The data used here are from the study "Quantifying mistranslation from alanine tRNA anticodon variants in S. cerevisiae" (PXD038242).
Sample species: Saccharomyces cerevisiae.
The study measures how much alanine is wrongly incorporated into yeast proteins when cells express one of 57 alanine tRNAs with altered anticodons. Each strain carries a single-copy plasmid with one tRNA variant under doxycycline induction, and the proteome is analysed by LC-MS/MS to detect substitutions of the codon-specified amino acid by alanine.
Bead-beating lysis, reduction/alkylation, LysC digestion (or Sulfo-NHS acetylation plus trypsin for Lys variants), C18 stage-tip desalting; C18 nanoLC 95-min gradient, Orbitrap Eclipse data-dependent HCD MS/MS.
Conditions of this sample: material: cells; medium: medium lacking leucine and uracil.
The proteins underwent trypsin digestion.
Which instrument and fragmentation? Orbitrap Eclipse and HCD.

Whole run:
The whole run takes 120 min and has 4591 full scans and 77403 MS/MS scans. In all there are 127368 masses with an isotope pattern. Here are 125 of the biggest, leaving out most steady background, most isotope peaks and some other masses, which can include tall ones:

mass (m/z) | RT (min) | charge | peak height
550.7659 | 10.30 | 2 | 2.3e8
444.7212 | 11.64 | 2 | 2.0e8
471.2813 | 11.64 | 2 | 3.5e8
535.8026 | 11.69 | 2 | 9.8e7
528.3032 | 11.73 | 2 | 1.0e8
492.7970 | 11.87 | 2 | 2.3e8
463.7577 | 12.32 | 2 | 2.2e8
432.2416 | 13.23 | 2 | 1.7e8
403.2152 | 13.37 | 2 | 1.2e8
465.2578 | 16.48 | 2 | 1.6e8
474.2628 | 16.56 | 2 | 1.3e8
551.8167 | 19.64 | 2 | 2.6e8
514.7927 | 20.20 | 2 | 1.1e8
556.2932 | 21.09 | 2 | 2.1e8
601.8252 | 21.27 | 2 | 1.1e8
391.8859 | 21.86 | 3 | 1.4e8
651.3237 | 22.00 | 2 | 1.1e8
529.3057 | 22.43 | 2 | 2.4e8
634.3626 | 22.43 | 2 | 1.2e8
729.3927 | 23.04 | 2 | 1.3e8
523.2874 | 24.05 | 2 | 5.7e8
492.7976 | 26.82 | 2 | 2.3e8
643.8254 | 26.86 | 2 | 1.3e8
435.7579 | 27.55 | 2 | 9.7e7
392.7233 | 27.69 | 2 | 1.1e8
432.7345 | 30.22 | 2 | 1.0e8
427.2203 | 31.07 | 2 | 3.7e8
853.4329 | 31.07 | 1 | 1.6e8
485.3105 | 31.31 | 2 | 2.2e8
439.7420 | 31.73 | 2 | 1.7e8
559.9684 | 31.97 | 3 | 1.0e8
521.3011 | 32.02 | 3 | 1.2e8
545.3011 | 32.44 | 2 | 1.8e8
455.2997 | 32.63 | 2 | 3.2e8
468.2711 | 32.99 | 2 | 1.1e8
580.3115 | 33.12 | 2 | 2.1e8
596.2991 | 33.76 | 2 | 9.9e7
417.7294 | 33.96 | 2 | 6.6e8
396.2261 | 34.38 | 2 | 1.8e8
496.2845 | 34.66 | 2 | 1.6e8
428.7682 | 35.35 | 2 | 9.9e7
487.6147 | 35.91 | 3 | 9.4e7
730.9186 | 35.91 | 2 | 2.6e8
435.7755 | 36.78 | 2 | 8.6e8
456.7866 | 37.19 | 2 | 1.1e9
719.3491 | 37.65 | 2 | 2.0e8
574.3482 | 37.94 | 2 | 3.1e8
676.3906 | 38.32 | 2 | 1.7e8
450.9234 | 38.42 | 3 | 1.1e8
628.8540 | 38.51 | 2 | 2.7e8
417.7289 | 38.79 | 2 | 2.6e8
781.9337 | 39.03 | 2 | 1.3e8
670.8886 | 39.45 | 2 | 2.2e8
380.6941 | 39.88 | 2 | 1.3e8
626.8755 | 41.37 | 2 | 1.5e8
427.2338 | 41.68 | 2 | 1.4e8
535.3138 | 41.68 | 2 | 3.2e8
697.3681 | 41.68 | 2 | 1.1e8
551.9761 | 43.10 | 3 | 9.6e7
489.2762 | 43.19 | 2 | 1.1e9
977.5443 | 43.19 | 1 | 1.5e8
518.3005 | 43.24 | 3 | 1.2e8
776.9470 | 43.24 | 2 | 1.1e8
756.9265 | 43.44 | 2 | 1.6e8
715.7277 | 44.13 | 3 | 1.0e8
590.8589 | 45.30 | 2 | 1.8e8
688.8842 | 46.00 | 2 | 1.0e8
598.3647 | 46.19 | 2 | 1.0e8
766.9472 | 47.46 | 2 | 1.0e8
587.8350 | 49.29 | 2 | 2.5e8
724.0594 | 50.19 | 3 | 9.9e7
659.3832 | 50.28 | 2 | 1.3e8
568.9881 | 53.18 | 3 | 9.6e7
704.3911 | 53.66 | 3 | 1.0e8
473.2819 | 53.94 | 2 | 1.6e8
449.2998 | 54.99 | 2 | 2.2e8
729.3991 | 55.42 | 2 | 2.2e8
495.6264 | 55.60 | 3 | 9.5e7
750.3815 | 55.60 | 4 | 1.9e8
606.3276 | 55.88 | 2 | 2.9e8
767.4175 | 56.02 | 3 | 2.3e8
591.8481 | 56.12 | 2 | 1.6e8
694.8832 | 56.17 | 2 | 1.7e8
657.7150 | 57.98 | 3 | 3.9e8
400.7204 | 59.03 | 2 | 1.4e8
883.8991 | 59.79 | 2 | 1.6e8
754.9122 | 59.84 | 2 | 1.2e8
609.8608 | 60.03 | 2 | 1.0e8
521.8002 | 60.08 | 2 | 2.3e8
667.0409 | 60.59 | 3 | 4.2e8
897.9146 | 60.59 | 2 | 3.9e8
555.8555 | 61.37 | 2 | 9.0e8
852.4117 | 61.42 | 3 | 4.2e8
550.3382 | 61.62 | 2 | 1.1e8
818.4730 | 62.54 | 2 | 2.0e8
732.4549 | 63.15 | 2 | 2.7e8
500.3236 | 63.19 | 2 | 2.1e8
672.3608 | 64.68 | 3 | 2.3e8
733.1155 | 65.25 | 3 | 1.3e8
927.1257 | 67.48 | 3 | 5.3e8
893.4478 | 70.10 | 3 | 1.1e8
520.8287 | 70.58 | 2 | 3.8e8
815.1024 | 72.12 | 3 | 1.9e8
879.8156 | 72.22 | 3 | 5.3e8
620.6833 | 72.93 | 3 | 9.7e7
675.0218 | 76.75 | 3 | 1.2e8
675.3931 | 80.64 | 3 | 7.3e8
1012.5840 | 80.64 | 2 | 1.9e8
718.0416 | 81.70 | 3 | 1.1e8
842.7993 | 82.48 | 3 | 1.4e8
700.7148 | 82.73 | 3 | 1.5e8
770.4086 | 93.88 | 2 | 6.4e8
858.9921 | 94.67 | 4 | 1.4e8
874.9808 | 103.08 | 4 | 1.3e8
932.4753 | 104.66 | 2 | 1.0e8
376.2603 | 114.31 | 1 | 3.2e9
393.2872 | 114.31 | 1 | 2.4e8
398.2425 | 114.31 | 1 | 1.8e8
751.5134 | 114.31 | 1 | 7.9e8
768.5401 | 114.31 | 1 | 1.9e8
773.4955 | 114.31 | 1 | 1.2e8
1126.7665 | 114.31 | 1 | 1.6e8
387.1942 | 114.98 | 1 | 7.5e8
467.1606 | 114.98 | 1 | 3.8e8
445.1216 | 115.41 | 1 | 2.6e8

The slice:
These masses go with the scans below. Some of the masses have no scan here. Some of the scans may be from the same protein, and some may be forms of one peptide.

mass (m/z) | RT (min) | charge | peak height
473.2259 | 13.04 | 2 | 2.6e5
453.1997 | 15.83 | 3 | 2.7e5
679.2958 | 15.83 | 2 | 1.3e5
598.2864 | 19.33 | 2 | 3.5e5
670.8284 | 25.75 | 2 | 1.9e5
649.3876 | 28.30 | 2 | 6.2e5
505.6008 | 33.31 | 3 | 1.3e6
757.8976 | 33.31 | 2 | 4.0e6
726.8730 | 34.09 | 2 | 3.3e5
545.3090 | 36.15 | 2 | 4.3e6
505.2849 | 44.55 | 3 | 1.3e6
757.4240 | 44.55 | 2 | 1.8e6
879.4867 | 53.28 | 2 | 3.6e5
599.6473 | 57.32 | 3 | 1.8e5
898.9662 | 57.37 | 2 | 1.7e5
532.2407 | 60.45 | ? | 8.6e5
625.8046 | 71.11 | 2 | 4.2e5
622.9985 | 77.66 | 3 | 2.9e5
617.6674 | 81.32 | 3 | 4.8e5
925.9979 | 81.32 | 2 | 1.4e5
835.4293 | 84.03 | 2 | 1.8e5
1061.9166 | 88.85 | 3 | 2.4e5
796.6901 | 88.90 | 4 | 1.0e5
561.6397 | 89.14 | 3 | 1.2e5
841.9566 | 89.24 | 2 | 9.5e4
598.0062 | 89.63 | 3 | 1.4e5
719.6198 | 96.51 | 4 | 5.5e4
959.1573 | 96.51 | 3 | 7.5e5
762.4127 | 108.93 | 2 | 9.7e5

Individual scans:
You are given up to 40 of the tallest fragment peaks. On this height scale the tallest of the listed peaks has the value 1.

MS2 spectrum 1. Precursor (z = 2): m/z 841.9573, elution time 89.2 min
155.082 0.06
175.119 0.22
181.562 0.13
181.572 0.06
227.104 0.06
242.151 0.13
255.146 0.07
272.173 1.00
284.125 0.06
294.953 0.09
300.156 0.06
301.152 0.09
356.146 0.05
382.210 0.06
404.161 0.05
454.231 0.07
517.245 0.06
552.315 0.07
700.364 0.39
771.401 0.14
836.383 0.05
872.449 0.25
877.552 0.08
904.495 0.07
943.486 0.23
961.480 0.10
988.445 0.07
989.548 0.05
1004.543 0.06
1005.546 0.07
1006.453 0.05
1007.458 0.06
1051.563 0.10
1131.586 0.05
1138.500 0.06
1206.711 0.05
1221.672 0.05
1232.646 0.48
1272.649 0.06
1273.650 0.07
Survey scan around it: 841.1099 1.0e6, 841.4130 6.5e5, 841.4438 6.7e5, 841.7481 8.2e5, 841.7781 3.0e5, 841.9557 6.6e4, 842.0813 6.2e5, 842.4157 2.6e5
ID: SYPEESLYVLLITR 0.60
From: Post-transcriptional regulator MKT1 (MKT1, P40850), if the peptide is right
Matched peaks: 175.119 = y1; 877.552 = y7; 1206.711 = y10

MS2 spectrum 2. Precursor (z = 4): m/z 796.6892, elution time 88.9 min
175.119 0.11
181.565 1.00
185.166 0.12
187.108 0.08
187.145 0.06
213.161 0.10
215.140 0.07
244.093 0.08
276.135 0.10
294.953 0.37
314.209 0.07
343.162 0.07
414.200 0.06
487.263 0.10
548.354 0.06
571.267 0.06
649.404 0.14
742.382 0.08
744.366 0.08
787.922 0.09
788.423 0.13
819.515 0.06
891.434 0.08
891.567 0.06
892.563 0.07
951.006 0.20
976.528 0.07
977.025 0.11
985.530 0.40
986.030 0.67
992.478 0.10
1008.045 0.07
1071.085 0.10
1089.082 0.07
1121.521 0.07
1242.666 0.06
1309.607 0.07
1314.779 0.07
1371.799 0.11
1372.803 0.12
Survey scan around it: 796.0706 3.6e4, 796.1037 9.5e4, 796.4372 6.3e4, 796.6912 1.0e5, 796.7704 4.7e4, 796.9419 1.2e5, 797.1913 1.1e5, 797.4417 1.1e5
ID: VLTLFQVDQK(+42.01)PSNYHGPIDK(+42.01)K(+42.01)TLIFR 0.30
From: Post-transcriptional regulator MKT1 (MKT1, P40850), if the peptide is right
Matched peaks: 175.119 = y1; 548.354 = y4; 649.404 = y5; 819.515 = y6; 1314.779 = y10; 1371.799 = y11; 985.530 = y16^2+; 213.161 = b2; 314.209 = b3; 976.528 = y16-H2O^2+; 977.025 = y16-NH3^2+; 185.166 = a2; 343.162 = internal QVD; 414.200 = internal DQK(+42.01); 986.030 = y16^2+ isotope; 1372.803 = y11 isotope

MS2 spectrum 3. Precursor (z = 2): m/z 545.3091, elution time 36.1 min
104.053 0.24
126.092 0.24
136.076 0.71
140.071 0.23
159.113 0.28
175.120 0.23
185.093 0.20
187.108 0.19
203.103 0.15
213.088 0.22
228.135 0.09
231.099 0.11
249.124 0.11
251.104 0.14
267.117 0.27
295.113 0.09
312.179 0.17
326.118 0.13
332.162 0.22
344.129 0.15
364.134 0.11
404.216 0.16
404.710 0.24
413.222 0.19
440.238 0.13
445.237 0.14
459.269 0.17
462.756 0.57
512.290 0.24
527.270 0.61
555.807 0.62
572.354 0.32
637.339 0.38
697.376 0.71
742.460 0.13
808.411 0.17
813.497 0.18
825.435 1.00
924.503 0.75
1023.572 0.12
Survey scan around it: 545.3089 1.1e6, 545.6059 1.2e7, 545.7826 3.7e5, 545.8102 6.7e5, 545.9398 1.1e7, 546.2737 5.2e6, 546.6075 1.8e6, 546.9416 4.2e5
ID: EFAK(+42.01)LK(+42.01)NR 0.40
From: Vacuolar basic amino acid transporter 4 (VBA4, Q04602), if the peptide is right
Matched peaks: 175.120 = y1; 459.269 = y3; 572.354 = y4; 742.460 = y5; 813.497 = y6; 249.124 = a2; 126.092 = imm(K(ac)-NH3)

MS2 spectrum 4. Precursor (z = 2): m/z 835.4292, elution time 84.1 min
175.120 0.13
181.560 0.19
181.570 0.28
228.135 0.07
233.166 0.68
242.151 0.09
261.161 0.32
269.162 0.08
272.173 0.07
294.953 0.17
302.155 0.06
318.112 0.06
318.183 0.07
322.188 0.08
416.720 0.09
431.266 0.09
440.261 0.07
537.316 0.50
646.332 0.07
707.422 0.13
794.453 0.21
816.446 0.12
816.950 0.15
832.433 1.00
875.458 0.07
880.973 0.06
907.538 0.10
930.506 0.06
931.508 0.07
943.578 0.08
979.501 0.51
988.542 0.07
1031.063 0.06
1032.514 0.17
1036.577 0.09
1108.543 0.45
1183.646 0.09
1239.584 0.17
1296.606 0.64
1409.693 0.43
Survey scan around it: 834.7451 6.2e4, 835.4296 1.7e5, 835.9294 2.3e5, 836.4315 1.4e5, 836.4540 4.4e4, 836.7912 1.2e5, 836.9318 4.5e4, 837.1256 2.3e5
ID: FILGMEFPNK(+42.01)EFR 0.99
From: Post-transcriptional regulator MKT1 (MKT1, P40850)
Matched peaks: 175.120 = y1; 322.188 = y2; 832.433 = y6; 416.720 = y6^2+; 979.501 = y7; 1108.543 = y8; 1239.584 = y9; 1296.606 = y10; 1409.693 = y11; 261.161 = b2; 431.266 = b4; 233.166 = a2; 302.155 = internal LGM; 318.112 = internal GME

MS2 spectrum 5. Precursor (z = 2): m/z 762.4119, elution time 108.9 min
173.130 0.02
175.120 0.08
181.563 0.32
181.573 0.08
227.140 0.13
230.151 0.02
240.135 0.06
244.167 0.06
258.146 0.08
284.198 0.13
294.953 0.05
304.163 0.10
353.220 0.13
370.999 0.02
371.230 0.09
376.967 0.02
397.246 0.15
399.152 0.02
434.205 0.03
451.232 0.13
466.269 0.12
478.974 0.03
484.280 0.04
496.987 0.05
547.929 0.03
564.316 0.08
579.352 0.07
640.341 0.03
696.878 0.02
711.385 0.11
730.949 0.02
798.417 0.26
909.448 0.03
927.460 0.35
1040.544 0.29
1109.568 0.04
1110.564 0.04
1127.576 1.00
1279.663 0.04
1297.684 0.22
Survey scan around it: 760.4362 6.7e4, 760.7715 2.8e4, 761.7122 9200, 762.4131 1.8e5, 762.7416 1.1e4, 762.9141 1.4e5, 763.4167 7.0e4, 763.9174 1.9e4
ID: (+42.01)-AIK(+42.01)SLESFLFER 0.99
From: Post-transcriptional regulator MKT1 (MKT1, P40850)
Matched peaks: 175.120 = y1; 304.163 = y2; 451.232 = y3; 564.316 = y4; 711.385 = y5; 798.417 = y6; 927.460 = y7; 1040.544 = y8; 1127.576 = y9; 1297.684 = y10; 227.140 = b2; 397.246 = b3; 484.280 = b4; 434.205 = y3-NH3; 909.448 = y7-H2O; 1109.568 = y9-H2O; 1279.663 = y10-H2O; 640.341 = y10-H2O^2+; 696.878 = y11-H2O^2+; 466.269 = b4-H2O; 579.352 = b5-H2O; 230.151 = internal K(+42.01)S-CO; 240.135 = internal K(+42.01)S-H2O; 258.146 = internal K(+42.01)S; 284.198 = internal IK(+42.01); 353.220 = internal IK(+42.01)S-H2O; 371.230 = internal IK(+42.01)S; 1110.564 = y9-H2O isotope

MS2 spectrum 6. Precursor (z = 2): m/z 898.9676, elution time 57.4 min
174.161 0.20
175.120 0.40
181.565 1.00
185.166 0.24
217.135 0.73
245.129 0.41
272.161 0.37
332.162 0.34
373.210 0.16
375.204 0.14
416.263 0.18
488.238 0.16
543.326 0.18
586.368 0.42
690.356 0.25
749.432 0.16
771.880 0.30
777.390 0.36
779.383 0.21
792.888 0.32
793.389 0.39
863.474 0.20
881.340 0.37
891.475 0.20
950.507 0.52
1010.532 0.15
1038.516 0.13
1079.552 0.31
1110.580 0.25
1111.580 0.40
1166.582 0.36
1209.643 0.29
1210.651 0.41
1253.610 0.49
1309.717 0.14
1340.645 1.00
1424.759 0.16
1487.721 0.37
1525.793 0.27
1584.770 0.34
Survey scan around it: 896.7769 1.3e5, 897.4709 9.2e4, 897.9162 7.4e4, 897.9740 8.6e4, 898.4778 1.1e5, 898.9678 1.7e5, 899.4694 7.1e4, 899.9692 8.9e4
ID: LVPFSSSESNYGLAK(+42.01)R 0.99
From: 6-phosphogluconolactonase-like protein 1 (SOL1, P50278)
Matched peaks: 175.120 = y1; 416.263 = y3; 586.368 = y5; 749.432 = y6; 863.474 = y7; 950.507 = y8; 1079.552 = y9; 1166.582 = y10; 1253.610 = y11; 1340.645 = y12; 1487.721 = y13; 1584.770 = y14; 792.888 = y14^2+; 185.166 = a2; 217.135 = internal PF-CO; 245.129 = internal PF; 332.162 = internal PFS; 793.389 = y14^2+ isotope

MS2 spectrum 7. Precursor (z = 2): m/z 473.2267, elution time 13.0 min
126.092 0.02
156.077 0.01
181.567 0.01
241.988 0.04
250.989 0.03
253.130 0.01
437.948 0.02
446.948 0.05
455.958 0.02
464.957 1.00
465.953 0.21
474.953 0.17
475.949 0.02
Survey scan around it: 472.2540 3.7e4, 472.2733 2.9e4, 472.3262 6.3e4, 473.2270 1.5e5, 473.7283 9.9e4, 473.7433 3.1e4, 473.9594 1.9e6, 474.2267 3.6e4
ID: GTNYK(+42.01)SPH 0.50
From: RuvB-like protein 2 (RVB2, Q12464), if the peptide is right
Matched peaks: 156.077 = y1; 253.130 = y2; 126.092 = imm(K(ac)-NH3)

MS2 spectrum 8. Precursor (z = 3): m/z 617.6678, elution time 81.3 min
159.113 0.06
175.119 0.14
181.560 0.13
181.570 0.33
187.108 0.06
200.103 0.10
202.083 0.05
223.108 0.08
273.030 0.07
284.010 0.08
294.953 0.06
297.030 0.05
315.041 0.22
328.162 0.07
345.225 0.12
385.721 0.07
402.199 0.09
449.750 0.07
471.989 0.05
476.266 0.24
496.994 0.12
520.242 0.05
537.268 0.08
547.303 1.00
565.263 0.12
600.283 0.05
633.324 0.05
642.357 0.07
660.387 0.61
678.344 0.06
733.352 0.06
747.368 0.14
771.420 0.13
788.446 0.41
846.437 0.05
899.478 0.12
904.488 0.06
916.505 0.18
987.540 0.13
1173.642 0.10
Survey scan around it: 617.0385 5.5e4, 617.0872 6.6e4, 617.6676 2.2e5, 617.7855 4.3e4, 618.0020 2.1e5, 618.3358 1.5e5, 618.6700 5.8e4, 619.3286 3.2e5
ID: YSSNLISVAQQIAMK(+42.01)R 0.99
From: RuvB-like protein 2 (RVB2, Q12464)
Matched peaks: 175.119 = y1; 345.225 = y2; 476.266 = y3; 547.303 = y4; 660.387 = y5; 788.446 = y6; 916.505 = y7; 987.540 = y8; 1173.642 = y10; 565.263 = b5; 678.344 = b6; 771.420 = y6-NH3; 899.478 = y7-NH3; 747.368 = b7-H2O; 846.437 = b8-H2O; 223.108 = a2; 537.268 = a5; 159.113 = internal SV-CO; 187.108 = internal SV; 200.103 = internal AQ; 202.083 = internal SN; 328.162 = internal AQQ; 402.199 = internal SSNL

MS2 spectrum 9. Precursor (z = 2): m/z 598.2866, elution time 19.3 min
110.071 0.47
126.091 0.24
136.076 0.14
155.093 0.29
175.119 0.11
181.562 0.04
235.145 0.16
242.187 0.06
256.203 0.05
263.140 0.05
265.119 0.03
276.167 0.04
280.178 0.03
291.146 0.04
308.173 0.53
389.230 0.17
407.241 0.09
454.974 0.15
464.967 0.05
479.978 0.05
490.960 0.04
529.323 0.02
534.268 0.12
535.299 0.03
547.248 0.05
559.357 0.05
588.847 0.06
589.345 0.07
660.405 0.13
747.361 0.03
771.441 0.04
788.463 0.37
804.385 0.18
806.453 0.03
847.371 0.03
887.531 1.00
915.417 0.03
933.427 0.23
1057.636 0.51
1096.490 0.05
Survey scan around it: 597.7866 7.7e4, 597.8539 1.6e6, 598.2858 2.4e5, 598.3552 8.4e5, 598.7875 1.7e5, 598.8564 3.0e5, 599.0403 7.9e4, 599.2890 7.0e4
ID: VYEGSINEER 0.99
From: Protein ERD1 (ERD1, P16151)
Matched peaks: 175.119 = y1; 547.248 = y4; 747.361 = y6; 804.385 = y7; 933.427 = y8; 1096.490 = y9; 263.140 = b2; 915.417 = y8-H2O; 235.145 = a2; 136.076 = imm(Y)

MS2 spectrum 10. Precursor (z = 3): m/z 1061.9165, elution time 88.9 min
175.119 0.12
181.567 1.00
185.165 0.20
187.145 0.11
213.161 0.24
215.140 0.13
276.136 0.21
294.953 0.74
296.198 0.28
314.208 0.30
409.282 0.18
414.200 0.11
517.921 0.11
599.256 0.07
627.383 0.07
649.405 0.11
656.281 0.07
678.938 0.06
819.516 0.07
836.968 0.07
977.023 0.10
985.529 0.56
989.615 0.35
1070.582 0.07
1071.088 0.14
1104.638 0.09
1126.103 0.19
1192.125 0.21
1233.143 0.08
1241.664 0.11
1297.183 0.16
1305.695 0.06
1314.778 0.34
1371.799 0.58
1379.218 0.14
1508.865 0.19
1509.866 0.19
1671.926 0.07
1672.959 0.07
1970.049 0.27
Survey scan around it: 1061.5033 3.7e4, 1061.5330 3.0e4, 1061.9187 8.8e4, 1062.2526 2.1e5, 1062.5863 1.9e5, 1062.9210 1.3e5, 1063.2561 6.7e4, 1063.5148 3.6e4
ID: VLTLFQVDQK(+42.01)PSNYHGPIDK(+42.01)K(+42.01)TLIFR 0.90
From: Post-transcriptional regulator MKT1 (MKT1, P40850)
Matched peaks: 175.119 = y1; 649.405 = y5; 819.516 = y6; 989.615 = y7; 1104.638 = y8; 1314.778 = y10; 1371.799 = y11; 1508.865 = y12; 1671.926 = y13; 1970.049 = y16; 985.529 = y16^2+; 1070.582 = y17^2+; 1192.125 = y19^2+; 1241.664 = y20^2+; 1305.695 = y21^2+; 1379.218 = y22^2+; 213.161 = b2; 314.208 = b3; 977.023 = y16-NH3^2+; 1126.103 = y18-NH3^2+; 1233.143 = y20-NH3^2+; 1297.183 = y21-NH3^2+; 296.198 = b3-H2O; 409.282 = b4-H2O; 185.165 = a2; 187.145 = internal LT-CO; 215.140 = internal LT; 276.136 = internal FQ; 414.200 = internal DQK(+42.01); 599.256 = internal PSNYH; 656.281 = internal PSNYHG; 1071.088 = y17^2+ isotope; 1509.866 = y12 isotope

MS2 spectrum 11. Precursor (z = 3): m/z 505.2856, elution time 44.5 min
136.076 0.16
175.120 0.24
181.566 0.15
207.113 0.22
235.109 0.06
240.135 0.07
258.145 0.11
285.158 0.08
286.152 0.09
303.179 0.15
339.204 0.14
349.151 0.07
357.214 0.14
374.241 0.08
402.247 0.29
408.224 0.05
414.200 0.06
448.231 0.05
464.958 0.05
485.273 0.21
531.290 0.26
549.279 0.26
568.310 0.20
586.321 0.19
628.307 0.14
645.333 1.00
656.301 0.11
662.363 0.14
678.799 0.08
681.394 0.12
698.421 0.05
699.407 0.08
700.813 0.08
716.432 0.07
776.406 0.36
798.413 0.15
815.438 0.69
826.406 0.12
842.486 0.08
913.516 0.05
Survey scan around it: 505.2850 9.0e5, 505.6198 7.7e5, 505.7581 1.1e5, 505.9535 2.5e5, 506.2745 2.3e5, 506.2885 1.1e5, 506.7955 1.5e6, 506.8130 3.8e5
ID: K(+42.01)SVQTLK(+42.01)NEVQR 0.85; or (+42.01)-KSVQTLK(+42.01)NEVQR 0.05
From: Vacuolar basic amino acid transporter 4 (VBA4, Q04602)
Matched peaks for the first candidate: 175.120 = y1; 303.179 = y2; 402.247 = y3; 531.290 = y4; 645.333 = y5; 815.438 = y6; 408.224 = y6^2+; 258.145 = b2; 357.214 = b3; 485.273 = b4; 586.321 = b5; 699.407 = b6; 286.152 = y2-NH3; 628.307 = y5-NH3; 798.413 = y6-NH3; 240.135 = b2-H2O; 339.204 = b3-H2O; 568.310 = b5-H2O; 681.394 = b6-H2O; 285.158 = internal K(+42.01)N; 414.200 = internal K(+42.01)NE

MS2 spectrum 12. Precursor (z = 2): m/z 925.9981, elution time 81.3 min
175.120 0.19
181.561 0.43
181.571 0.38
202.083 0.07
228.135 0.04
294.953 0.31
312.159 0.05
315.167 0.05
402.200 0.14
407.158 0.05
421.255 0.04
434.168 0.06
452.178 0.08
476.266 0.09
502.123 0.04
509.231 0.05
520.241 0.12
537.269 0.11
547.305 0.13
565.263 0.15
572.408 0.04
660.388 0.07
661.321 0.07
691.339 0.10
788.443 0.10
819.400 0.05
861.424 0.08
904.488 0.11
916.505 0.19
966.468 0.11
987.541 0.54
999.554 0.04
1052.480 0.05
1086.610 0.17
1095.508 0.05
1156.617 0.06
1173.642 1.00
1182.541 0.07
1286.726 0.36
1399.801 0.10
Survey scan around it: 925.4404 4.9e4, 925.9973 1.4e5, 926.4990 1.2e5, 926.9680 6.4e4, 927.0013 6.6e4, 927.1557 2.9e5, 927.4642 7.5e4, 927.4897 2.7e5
The same neutral mass as scan 8, in a different charge state and at about the same time. The peaks in common include scan 8's y1, y3, y4, y5, y6, y7, y8 and y10.
ID: YSSNLISVAQQIAMK(+42.01)R 0.99
From: RuvB-like protein 2 (RVB2, Q12464)
Matched peaks: 175.120 = y1; 476.266 = y3; 547.305 = y4; 660.388 = y5; 788.443 = y6; 916.505 = y7; 987.541 = y8; 1086.610 = y9; 1173.642 = y10; 1286.726 = y11; 1399.801 = y12; 452.178 = b4; 565.263 = b5; 1156.617 = y10-NH3; 434.168 = b4-H2O; 661.321 = b6-NH3; 537.269 = a5; 202.083 = internal SN; 228.135 = internal NL; 315.167 = internal SNL; 402.200 = internal SSNL
Likely co-fragmented peptide: YYEFQNDELFELSEFQSTEAQR, 3+, precursor 925.08. Ions: 691.339 = y6; 819.400 = y7; 966.468 = y8; 1095.508 = y9; 1182.541 = y10

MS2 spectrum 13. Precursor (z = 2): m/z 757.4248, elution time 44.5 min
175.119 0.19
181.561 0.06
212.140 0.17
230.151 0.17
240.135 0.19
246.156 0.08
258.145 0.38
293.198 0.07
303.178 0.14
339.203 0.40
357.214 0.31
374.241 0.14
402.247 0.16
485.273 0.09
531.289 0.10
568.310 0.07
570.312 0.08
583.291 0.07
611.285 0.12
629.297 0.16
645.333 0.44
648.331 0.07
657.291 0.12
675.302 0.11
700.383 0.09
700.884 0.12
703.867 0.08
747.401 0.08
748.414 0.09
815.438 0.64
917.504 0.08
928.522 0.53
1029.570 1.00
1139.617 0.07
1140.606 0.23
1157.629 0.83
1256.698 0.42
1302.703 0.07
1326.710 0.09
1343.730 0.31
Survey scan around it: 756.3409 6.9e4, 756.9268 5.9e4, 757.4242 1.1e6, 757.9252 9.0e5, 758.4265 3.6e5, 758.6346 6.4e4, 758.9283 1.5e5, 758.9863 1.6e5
The same neutral mass as scan 11, at another charge and at about the same time. Recurring here: scan 11's b3, b4, y1, y2, y3, y4, y5 and y6.
ID: K(+42.01)SVQTLK(+42.01)NEVQR 0.90
From: Vacuolar basic amino acid transporter 4 (VBA4, Q04602)
Matched peaks: 175.119 = y1; 303.178 = y2; 402.247 = y3; 531.289 = y4; 645.333 = y5; 815.438 = y6; 928.522 = y7; 1029.570 = y8; 1157.629 = y9; 1256.698 = y10; 1343.730 = y11; 258.145 = b2; 357.214 = b3; 485.273 = b4; 1139.617 = y9-H2O; 1140.606 = y9-NH3; 570.312 = y9-H2O^2+; 1326.710 = y11-NH3; 240.135 = b2-H2O; 339.203 = b3-H2O; 568.310 = b5-H2O; 230.151 = a2; 748.414 = p-H2O^2+

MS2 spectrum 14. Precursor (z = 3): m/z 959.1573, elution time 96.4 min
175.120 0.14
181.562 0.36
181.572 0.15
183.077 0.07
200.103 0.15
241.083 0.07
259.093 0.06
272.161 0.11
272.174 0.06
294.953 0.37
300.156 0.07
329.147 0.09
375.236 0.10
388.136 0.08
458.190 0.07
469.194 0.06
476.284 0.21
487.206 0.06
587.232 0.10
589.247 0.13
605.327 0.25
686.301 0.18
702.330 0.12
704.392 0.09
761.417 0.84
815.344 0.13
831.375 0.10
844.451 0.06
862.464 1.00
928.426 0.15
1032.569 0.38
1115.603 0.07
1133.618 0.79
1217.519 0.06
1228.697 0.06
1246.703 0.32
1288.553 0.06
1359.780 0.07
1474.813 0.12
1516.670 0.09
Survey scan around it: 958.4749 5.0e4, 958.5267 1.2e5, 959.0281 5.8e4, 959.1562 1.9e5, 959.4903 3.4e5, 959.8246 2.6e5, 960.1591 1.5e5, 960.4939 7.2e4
ID: AQEEEVELSSDALDLLTK(+42.01)TGVETSLR 0.99
From: RuvB-like protein 2 (RVB2, Q12464)
Matched peaks: 175.120 = y1; 375.236 = y3; 476.284 = y4; 605.327 = y5; 704.392 = y6; 761.417 = y7; 862.464 = y8; 1032.569 = y9; 1133.618 = y10; 1246.703 = y11; 1359.780 = y12; 1474.813 = y13; 200.103 = b2; 329.147 = b3; 458.190 = b4; 587.232 = b5; 686.301 = b6; 815.344 = b7; 928.426 = b8; 1217.519 = b11; 1288.553 = b12; 1516.670 = b14; 844.451 = y8-H2O; 1115.603 = y10-H2O; 1228.697 = y11-H2O; 183.077 = b2-NH3; 241.083 = internal EE-H2O; 259.093 = internal EE; 272.161 = internal TK(+42.01); 300.156 = internal DAL; 388.136 = internal EEE; 487.206 = internal EEEV

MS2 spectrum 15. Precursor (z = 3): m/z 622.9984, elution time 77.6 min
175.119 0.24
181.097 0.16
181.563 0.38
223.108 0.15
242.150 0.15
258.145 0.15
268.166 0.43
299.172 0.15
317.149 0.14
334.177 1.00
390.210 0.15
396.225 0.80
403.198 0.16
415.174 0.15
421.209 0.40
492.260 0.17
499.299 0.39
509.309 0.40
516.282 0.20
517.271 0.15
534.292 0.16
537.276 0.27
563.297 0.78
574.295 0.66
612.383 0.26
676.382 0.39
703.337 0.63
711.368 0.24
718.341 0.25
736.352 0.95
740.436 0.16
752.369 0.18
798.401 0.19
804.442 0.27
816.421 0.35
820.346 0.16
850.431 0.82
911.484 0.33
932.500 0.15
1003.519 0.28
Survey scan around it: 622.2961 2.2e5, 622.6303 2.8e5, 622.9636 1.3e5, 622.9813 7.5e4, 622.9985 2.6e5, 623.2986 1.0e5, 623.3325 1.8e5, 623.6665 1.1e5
Relative to scan 12, this peptide measures about 15.99 Da heavier. Recurring here: scan 12's y1. Moved by the same mass: scan 12's y3 to 492.260, y4 to 563.297, y5 to 676.382, y6 to 804.442, y7 to 932.500.
ID: YSSNLISVAQQIAM(+15.99)K(+42.01)R 0.90
From: RuvB-like protein 2 (RVB2, Q12464)
Matched peaks: 175.119 = y1; 492.260 = y3; 563.297 = y4; 676.382 = y5; 804.442 = y6; 932.500 = y7; 499.299 = y4-CH4SO; 612.383 = y5-CH4SO; 223.108 = a2

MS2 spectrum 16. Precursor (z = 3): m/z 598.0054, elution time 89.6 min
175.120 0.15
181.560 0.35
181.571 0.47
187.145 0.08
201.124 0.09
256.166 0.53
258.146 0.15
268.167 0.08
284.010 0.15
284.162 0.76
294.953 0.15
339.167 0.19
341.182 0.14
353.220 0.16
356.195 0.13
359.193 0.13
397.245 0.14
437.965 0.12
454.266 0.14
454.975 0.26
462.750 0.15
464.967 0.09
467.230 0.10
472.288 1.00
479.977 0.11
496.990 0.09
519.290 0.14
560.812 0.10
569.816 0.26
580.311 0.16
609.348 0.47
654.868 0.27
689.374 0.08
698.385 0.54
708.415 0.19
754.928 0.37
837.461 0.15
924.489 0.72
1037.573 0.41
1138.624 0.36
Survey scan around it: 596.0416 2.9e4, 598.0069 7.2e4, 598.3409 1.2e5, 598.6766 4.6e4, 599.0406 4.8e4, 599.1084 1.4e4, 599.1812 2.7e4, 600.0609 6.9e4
ID: (+42.01)-AGILSK(+42.01)TLSEVHPSLR 0.99
From: Uncharacterized transporter YDR338C (YDR338C, Q05497)
Matched peaks: 175.120 = y1; 472.288 = y4; 609.348 = y5; 708.415 = y6; 837.461 = y7; 924.489 = y8; 462.750 = y8^2+; 1037.573 = y9; 519.290 = y9^2+; 1138.624 = y10; 569.816 = y10^2+; 654.868 = y11^2+; 698.385 = y12^2+; 754.928 = y13^2+; 284.162 = b3; 397.245 = b4; 560.812 = y10-H2O^2+; 689.374 = y12-H2O^2+; 256.166 = a3; 201.124 = internal LS; 258.146 = internal SK(+42.01); 341.182 = internal SK(+42.01)T-H2O; 359.193 = internal SK(+42.01)T

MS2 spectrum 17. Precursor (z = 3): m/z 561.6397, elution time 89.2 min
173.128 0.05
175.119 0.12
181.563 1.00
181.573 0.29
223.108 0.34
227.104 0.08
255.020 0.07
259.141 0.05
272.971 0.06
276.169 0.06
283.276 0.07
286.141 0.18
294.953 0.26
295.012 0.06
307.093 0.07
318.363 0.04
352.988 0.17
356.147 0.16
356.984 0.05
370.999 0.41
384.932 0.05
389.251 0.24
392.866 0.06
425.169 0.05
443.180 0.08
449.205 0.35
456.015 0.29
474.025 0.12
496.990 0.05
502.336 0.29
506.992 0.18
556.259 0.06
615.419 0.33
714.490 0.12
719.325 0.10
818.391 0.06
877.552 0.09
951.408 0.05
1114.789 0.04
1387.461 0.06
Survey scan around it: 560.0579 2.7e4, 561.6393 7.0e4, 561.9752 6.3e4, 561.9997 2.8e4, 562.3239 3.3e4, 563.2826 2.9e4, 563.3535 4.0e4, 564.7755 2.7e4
ID: SYPEESLYVLLITR 0.99
From: Post-transcriptional regulator MKT1 (MKT1, P40850)
Matched peaks: 175.119 = y1; 276.169 = y2; 389.251 = y3; 502.336 = y4; 615.419 = y5; 714.490 = y6; 877.552 = y7; 259.141 = y2-NH3; 951.408 = b8-H2O; 223.108 = a2; 356.147 = internal PEE; 443.180 = internal PEES; 556.259 = internal PEESL; 719.325 = internal PEESLY

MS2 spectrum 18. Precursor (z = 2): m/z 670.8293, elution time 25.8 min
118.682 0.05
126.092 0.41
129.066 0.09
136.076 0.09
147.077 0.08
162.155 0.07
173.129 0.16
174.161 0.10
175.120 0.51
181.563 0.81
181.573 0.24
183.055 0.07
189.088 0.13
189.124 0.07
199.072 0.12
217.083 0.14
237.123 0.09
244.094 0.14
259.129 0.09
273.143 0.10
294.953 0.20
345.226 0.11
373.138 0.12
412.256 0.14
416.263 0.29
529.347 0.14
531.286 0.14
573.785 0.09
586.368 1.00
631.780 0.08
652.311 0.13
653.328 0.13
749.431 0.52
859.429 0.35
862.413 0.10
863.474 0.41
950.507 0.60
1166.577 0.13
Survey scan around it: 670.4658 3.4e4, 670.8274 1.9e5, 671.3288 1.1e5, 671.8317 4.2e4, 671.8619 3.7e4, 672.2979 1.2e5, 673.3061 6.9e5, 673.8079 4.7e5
Compared with scan 6, this peptide measures about 456.28 Da lighter. Shared peaks include scan 6's y1, y3, y5, y6, y7, y8 and y10.
ID: SSSESNYGLAK(+42.01)R 0.99
From: 6-phosphogluconolactonase-like protein 1 (SOL1, P50278)
Matched peaks: 175.120 = y1; 345.226 = y2; 416.263 = y3; 529.347 = y4; 586.368 = y5; 749.431 = y6; 863.474 = y7; 950.507 = y8; 1166.577 = y10; 244.094 = b3-H2O; 373.138 = b4-H2O; 147.077 = a2; 189.088 = internal SE-CO; 199.072 = internal SE-H2O; 217.083 = internal SE; 412.256 = internal GLAK(+42.01); 126.092 = imm(K(ac)-NH3); 136.076 = imm(Y)

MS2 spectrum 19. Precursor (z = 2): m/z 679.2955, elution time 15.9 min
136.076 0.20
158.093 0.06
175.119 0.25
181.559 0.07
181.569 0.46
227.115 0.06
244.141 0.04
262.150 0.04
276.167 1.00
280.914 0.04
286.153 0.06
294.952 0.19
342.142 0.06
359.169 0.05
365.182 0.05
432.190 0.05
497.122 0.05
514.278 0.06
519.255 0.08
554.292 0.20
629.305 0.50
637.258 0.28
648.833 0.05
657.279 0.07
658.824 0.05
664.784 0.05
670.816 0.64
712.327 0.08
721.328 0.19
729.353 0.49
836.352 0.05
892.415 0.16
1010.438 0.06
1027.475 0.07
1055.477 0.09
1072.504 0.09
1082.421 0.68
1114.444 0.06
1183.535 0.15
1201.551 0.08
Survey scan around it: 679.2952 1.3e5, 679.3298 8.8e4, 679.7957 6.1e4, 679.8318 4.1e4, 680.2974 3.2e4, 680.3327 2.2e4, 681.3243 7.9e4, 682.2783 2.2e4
ID: SRDYDAMGADTR 0.99
From: RuvB-like protein 2 (RVB2, Q12464)
Matched peaks: 175.119 = y1; 276.167 = y2; 519.255 = y5; 721.328 = y7; 836.352 = y8; 1114.444 = y10; 244.141 = b2; 359.169 = b3; 637.258 = b5; 1082.421 = b10; 158.093 = y1-NH3; 227.115 = b2-NH3; 342.142 = b3-NH3; 136.076 = imm(Y)

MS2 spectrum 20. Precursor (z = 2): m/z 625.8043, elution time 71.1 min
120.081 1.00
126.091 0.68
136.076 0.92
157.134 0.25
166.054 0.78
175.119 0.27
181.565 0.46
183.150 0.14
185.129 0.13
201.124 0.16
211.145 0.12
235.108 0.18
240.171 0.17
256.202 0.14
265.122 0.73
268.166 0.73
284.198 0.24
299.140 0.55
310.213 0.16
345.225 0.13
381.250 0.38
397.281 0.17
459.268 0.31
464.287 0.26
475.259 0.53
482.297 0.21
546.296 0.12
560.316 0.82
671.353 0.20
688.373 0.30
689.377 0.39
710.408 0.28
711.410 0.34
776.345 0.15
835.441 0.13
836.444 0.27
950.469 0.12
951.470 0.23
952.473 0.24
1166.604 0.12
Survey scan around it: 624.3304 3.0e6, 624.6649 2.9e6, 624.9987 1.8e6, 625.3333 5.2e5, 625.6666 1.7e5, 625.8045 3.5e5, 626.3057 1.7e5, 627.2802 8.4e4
ID: ALEDEFAPIVM(+15.99) 0.99
From: RuvB-like protein 2 (RVB2, Q12464)
Matched peaks: 166.054 = y1; 265.122 = y2; 475.259 = y4; 546.296 = y5; 185.129 = b2; 776.345 = b7; 201.124 = y2-CH4SO; 482.297 = y5-CH4SO; 157.134 = a2; 310.213 = internal PIV; 381.250 = internal APIV; 120.081 = imm(F)

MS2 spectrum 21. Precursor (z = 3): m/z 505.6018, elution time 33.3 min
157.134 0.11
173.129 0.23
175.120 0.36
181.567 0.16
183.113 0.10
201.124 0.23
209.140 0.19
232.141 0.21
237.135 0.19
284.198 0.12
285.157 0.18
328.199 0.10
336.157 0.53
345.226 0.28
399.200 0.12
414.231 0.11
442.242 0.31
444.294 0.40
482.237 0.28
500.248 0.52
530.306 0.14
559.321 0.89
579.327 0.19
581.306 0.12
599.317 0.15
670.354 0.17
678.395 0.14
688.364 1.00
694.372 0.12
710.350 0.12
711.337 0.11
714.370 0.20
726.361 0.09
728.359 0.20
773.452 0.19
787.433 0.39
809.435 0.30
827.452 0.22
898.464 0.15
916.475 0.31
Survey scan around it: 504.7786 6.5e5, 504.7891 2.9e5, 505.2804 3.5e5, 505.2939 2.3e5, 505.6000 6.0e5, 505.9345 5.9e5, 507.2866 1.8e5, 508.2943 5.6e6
ID: K(+42.01)NNTVEVEDVK(+42.01)R 0.90
From: RuvB-like protein 2 (RVB2, Q12464)
Matched peaks: 175.120 = y1; 345.226 = y2; 444.294 = y3; 559.321 = y4; 688.364 = y5; 787.433 = y6; 916.475 = y7; 285.157 = b2; 399.200 = b3; 500.248 = b4; 599.317 = b5; 728.359 = b6; 328.199 = y2-NH3; 670.354 = y5-H2O; 898.464 = y7-H2O; 482.237 = b4-H2O; 581.306 = b5-H2O; 710.350 = b6-H2O; 711.337 = b6-NH3; 173.129 = internal TV-CO; 183.113 = internal TV-H2O; 201.124 = internal TV

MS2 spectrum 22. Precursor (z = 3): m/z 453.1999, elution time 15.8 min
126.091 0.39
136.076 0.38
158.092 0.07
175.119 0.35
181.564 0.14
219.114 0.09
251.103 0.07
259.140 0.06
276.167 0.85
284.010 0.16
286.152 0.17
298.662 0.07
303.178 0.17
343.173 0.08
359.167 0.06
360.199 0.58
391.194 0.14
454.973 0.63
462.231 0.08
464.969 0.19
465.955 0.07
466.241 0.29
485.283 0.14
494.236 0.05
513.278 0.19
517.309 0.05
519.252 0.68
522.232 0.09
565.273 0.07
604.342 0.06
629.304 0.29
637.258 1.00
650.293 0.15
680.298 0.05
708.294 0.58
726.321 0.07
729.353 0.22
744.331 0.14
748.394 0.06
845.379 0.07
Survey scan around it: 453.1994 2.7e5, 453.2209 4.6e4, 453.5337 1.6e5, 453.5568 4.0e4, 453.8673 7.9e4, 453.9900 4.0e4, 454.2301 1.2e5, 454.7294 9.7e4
Same neutral mass as scan 19, in a different charge state and at about the same time. Shared peaks include scan 19's b3, b5, y1, y2 and y5.
ID: SRDYDAMGADTR 0.99
From: RuvB-like protein 2 (RVB2, Q12464)
Matched peaks: 175.119 = y1; 276.167 = y2; 391.194 = y3; 462.231 = y4; 519.252 = y5; 650.293 = y6; 359.167 = b3; 522.232 = b4; 637.258 = b5; 708.294 = b6; 158.092 = y1-NH3; 259.140 = y2-NH3; 494.236 = a4; 680.298 = a6; 136.076 = imm(Y)

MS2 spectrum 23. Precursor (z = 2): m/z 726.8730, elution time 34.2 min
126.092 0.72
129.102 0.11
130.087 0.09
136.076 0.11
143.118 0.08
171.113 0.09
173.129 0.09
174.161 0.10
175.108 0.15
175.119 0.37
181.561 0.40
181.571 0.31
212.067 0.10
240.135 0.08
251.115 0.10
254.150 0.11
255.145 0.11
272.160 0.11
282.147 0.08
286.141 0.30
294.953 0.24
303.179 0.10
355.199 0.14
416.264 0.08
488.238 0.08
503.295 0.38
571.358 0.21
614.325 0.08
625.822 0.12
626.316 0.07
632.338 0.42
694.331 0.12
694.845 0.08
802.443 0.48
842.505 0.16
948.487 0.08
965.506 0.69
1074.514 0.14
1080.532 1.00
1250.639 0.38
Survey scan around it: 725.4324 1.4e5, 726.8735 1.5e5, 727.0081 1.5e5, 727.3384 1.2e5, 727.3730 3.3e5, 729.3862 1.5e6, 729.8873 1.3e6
ID: TTK(+42.01)DYK(+42.01)ESLQR 0.90
From: CTD kinase subunit gamma (CTK3, P46963)
Matched peaks: 175.119 = y1; 303.179 = y2; 416.264 = y3; 503.295 = y4; 632.338 = y5; 802.443 = y6; 965.506 = y7; 1080.532 = y8; 1250.639 = y9; 625.822 = y9^2+; 488.238 = b4; 614.325 = y5-H2O; 948.487 = y7-NH3; 355.199 = b3-H2O; 175.108 = a2; 254.150 = internal TK(+42.01)-H2O; 272.160 = internal TK(+42.01); 286.141 = internal K(+42.01)D; 126.092 = imm(K(ac)-NH3); 136.076 = imm(Y); 143.118 = imm(K(ac))

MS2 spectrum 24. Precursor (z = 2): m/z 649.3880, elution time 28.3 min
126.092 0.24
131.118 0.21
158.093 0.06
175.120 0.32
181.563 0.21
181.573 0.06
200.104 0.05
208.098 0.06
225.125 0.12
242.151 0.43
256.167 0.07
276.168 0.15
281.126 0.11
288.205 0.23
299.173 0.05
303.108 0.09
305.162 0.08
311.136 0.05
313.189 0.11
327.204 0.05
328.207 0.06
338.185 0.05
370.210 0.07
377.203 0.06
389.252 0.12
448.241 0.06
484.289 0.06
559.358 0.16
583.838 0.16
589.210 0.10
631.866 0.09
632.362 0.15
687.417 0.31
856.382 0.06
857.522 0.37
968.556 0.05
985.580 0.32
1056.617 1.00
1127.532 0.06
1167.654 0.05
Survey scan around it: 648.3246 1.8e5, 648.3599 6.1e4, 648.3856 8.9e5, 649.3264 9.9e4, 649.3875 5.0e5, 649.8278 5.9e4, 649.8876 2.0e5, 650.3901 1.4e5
ID: LQAQK(+42.01)QK(+42.01)LTR 0.90
From: Uncharacterized transporter YDR338C (YDR338C, Q05497)
Matched peaks: 175.120 = y1; 276.168 = y2; 389.252 = y3; 559.358 = y4; 687.417 = y5; 857.522 = y6; 985.580 = y7; 1056.617 = y8; 242.151 = b2; 313.189 = b3; 370.210 = b6^2+; 158.093 = y1-NH3; 968.556 = y7-NH3; 484.289 = y7-H2O^2+; 1167.654 = y9-NH3; 583.838 = y9-H2O^2+; 225.125 = b2-NH3; 200.104 = internal QA; 299.173 = internal QK(+42.01); 126.092 = imm(K(ac)-NH3)

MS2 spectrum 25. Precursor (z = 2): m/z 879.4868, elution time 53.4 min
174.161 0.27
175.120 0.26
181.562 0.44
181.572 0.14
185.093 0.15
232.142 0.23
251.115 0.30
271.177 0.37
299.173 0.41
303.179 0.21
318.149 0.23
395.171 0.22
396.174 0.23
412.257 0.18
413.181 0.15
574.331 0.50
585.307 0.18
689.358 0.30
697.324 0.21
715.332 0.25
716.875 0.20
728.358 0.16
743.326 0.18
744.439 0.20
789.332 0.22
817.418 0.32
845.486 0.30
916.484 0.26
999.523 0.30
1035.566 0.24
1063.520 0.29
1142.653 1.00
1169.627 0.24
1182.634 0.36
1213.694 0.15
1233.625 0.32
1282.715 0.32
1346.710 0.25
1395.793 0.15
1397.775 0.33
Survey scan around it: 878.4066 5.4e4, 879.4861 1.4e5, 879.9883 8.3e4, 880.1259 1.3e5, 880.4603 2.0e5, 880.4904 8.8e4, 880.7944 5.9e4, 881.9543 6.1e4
ID: AAGVILK(+43.01)M(+15.99)VQNGTIAGR 0.35
From: RuvB-like protein 2 (RVB2, Q12464), if the peptide is right
Matched peaks: 175.120 = y1; 232.142 = y2; 303.179 = y3; 574.331 = y6; 1346.710 = y12; 299.173 = b4; 412.257 = b5; 271.177 = a4

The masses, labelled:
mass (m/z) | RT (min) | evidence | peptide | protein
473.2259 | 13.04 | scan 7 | GTNYK(+42.01)SPH (only a guess) | RVB2, if the peptide is right
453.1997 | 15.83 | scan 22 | SRDYDAMGADTR | RVB2
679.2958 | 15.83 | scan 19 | SRDYDAMGADTR | RVB2
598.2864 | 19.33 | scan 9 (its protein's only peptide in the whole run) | VYEGSINEER | ERD1 (rests on one peptide)
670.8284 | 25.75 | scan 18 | SSSESNYGLAK(+42.01)R | SOL1
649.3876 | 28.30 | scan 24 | LQAQK(+42.01)QK(+42.01)LTR | YDR338C
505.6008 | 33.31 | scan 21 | K(+42.01)NNTVEVEDVK(+42.01)R | RVB2
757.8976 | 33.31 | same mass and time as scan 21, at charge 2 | K(+42.01)NNTVEVEDVK(+42.01)R | RVB2
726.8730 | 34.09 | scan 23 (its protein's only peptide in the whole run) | TTK(+42.01)DYK(+42.01)ESLQR | CTK3 (rests on one peptide)
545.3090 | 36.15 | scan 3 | EFAK(+42.01)LK(+42.01)NR (only a guess) | VBA4, if the peptide is right
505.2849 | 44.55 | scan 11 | K(+42.01)SVQTLK(+42.01)NEVQR (site uncertain) | VBA4
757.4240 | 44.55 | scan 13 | K(+42.01)SVQTLK(+42.01)NEVQR | VBA4
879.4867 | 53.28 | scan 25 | AAGVILK(+43.01)M(+15.99)VQNGTIAGR (only a guess) | RVB2, if the peptide is right
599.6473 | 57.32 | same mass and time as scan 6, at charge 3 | LVPFSSSESNYGLAK(+42.01)R | SOL1
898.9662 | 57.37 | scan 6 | LVPFSSSESNYGLAK(+42.01)R | SOL1
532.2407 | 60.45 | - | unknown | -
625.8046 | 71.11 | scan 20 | ALEDEFAPIVM(+15.99) | RVB2
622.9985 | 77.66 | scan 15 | YSSNLISVAQQIAM(+15.99)K(+42.01)R | RVB2
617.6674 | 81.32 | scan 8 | YSSNLISVAQQIAMK(+42.01)R | RVB2
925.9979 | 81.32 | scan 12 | YSSNLISVAQQIAMK(+42.01)R | RVB2
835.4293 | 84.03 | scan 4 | FILGMEFPNK(+42.01)EFR | MKT1
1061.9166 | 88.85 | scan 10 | VLTLFQVDQK(+42.01)PSNYHGPIDK(+42.01)K(+42.01)TLIFR | MKT1
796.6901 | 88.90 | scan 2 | VLTLFQVDQK(+42.01)PSNYHGPIDK(+42.01)K(+42.01)TLIFR (only a guess) | MKT1, if the peptide is right
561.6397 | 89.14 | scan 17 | SYPEESLYVLLITR | MKT1
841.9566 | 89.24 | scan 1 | SYPEESLYVLLITR (uncertain) | MKT1, if the peptide is right
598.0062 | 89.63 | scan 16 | (+42.01)-AGILSK(+42.01)TLSEVHPSLR | YDR338C
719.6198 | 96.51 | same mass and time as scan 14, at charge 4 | AQEEEVELSSDALDLLTK(+42.01)TGVETSLR | RVB2
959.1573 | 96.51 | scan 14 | AQEEEVELSSDALDLLTK(+42.01)TGVETSLR | RVB2
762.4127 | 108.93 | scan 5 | (+42.01)-AIK(+42.01)SLESFLFER | MKT1

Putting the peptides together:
- Scans 4, 5, 10 and 17: 4 peptides of Post-transcriptional regulator MKT1 (MKT1, P40850). These scans cover residues 2-13, 223-235 and 649-688 of its 830 residues. Scans 1 and 2 may belong here too.
- Scans 6 and 18: 2 peptides of 6-phosphogluconolactonase-like protein 1 (SOL1, P50278). These scans cover residues 129-144 of its 321 residues.
- Scans 8, 12, 14, 15, 19, 20, 21 and 22: 5 peptides of RuvB-like protein 2 (RVB2, Q12464). These scans cover residues 209-220, 312-322 and 372-425 of its 471 residues. Scans 7 and 25 may belong here too.
- Scans 16 and 24: 2 peptides of Uncharacterized transporter YDR338C (YDR338C, Q05497). These scans cover residues 2-17 and 165-174 of its 695 residues.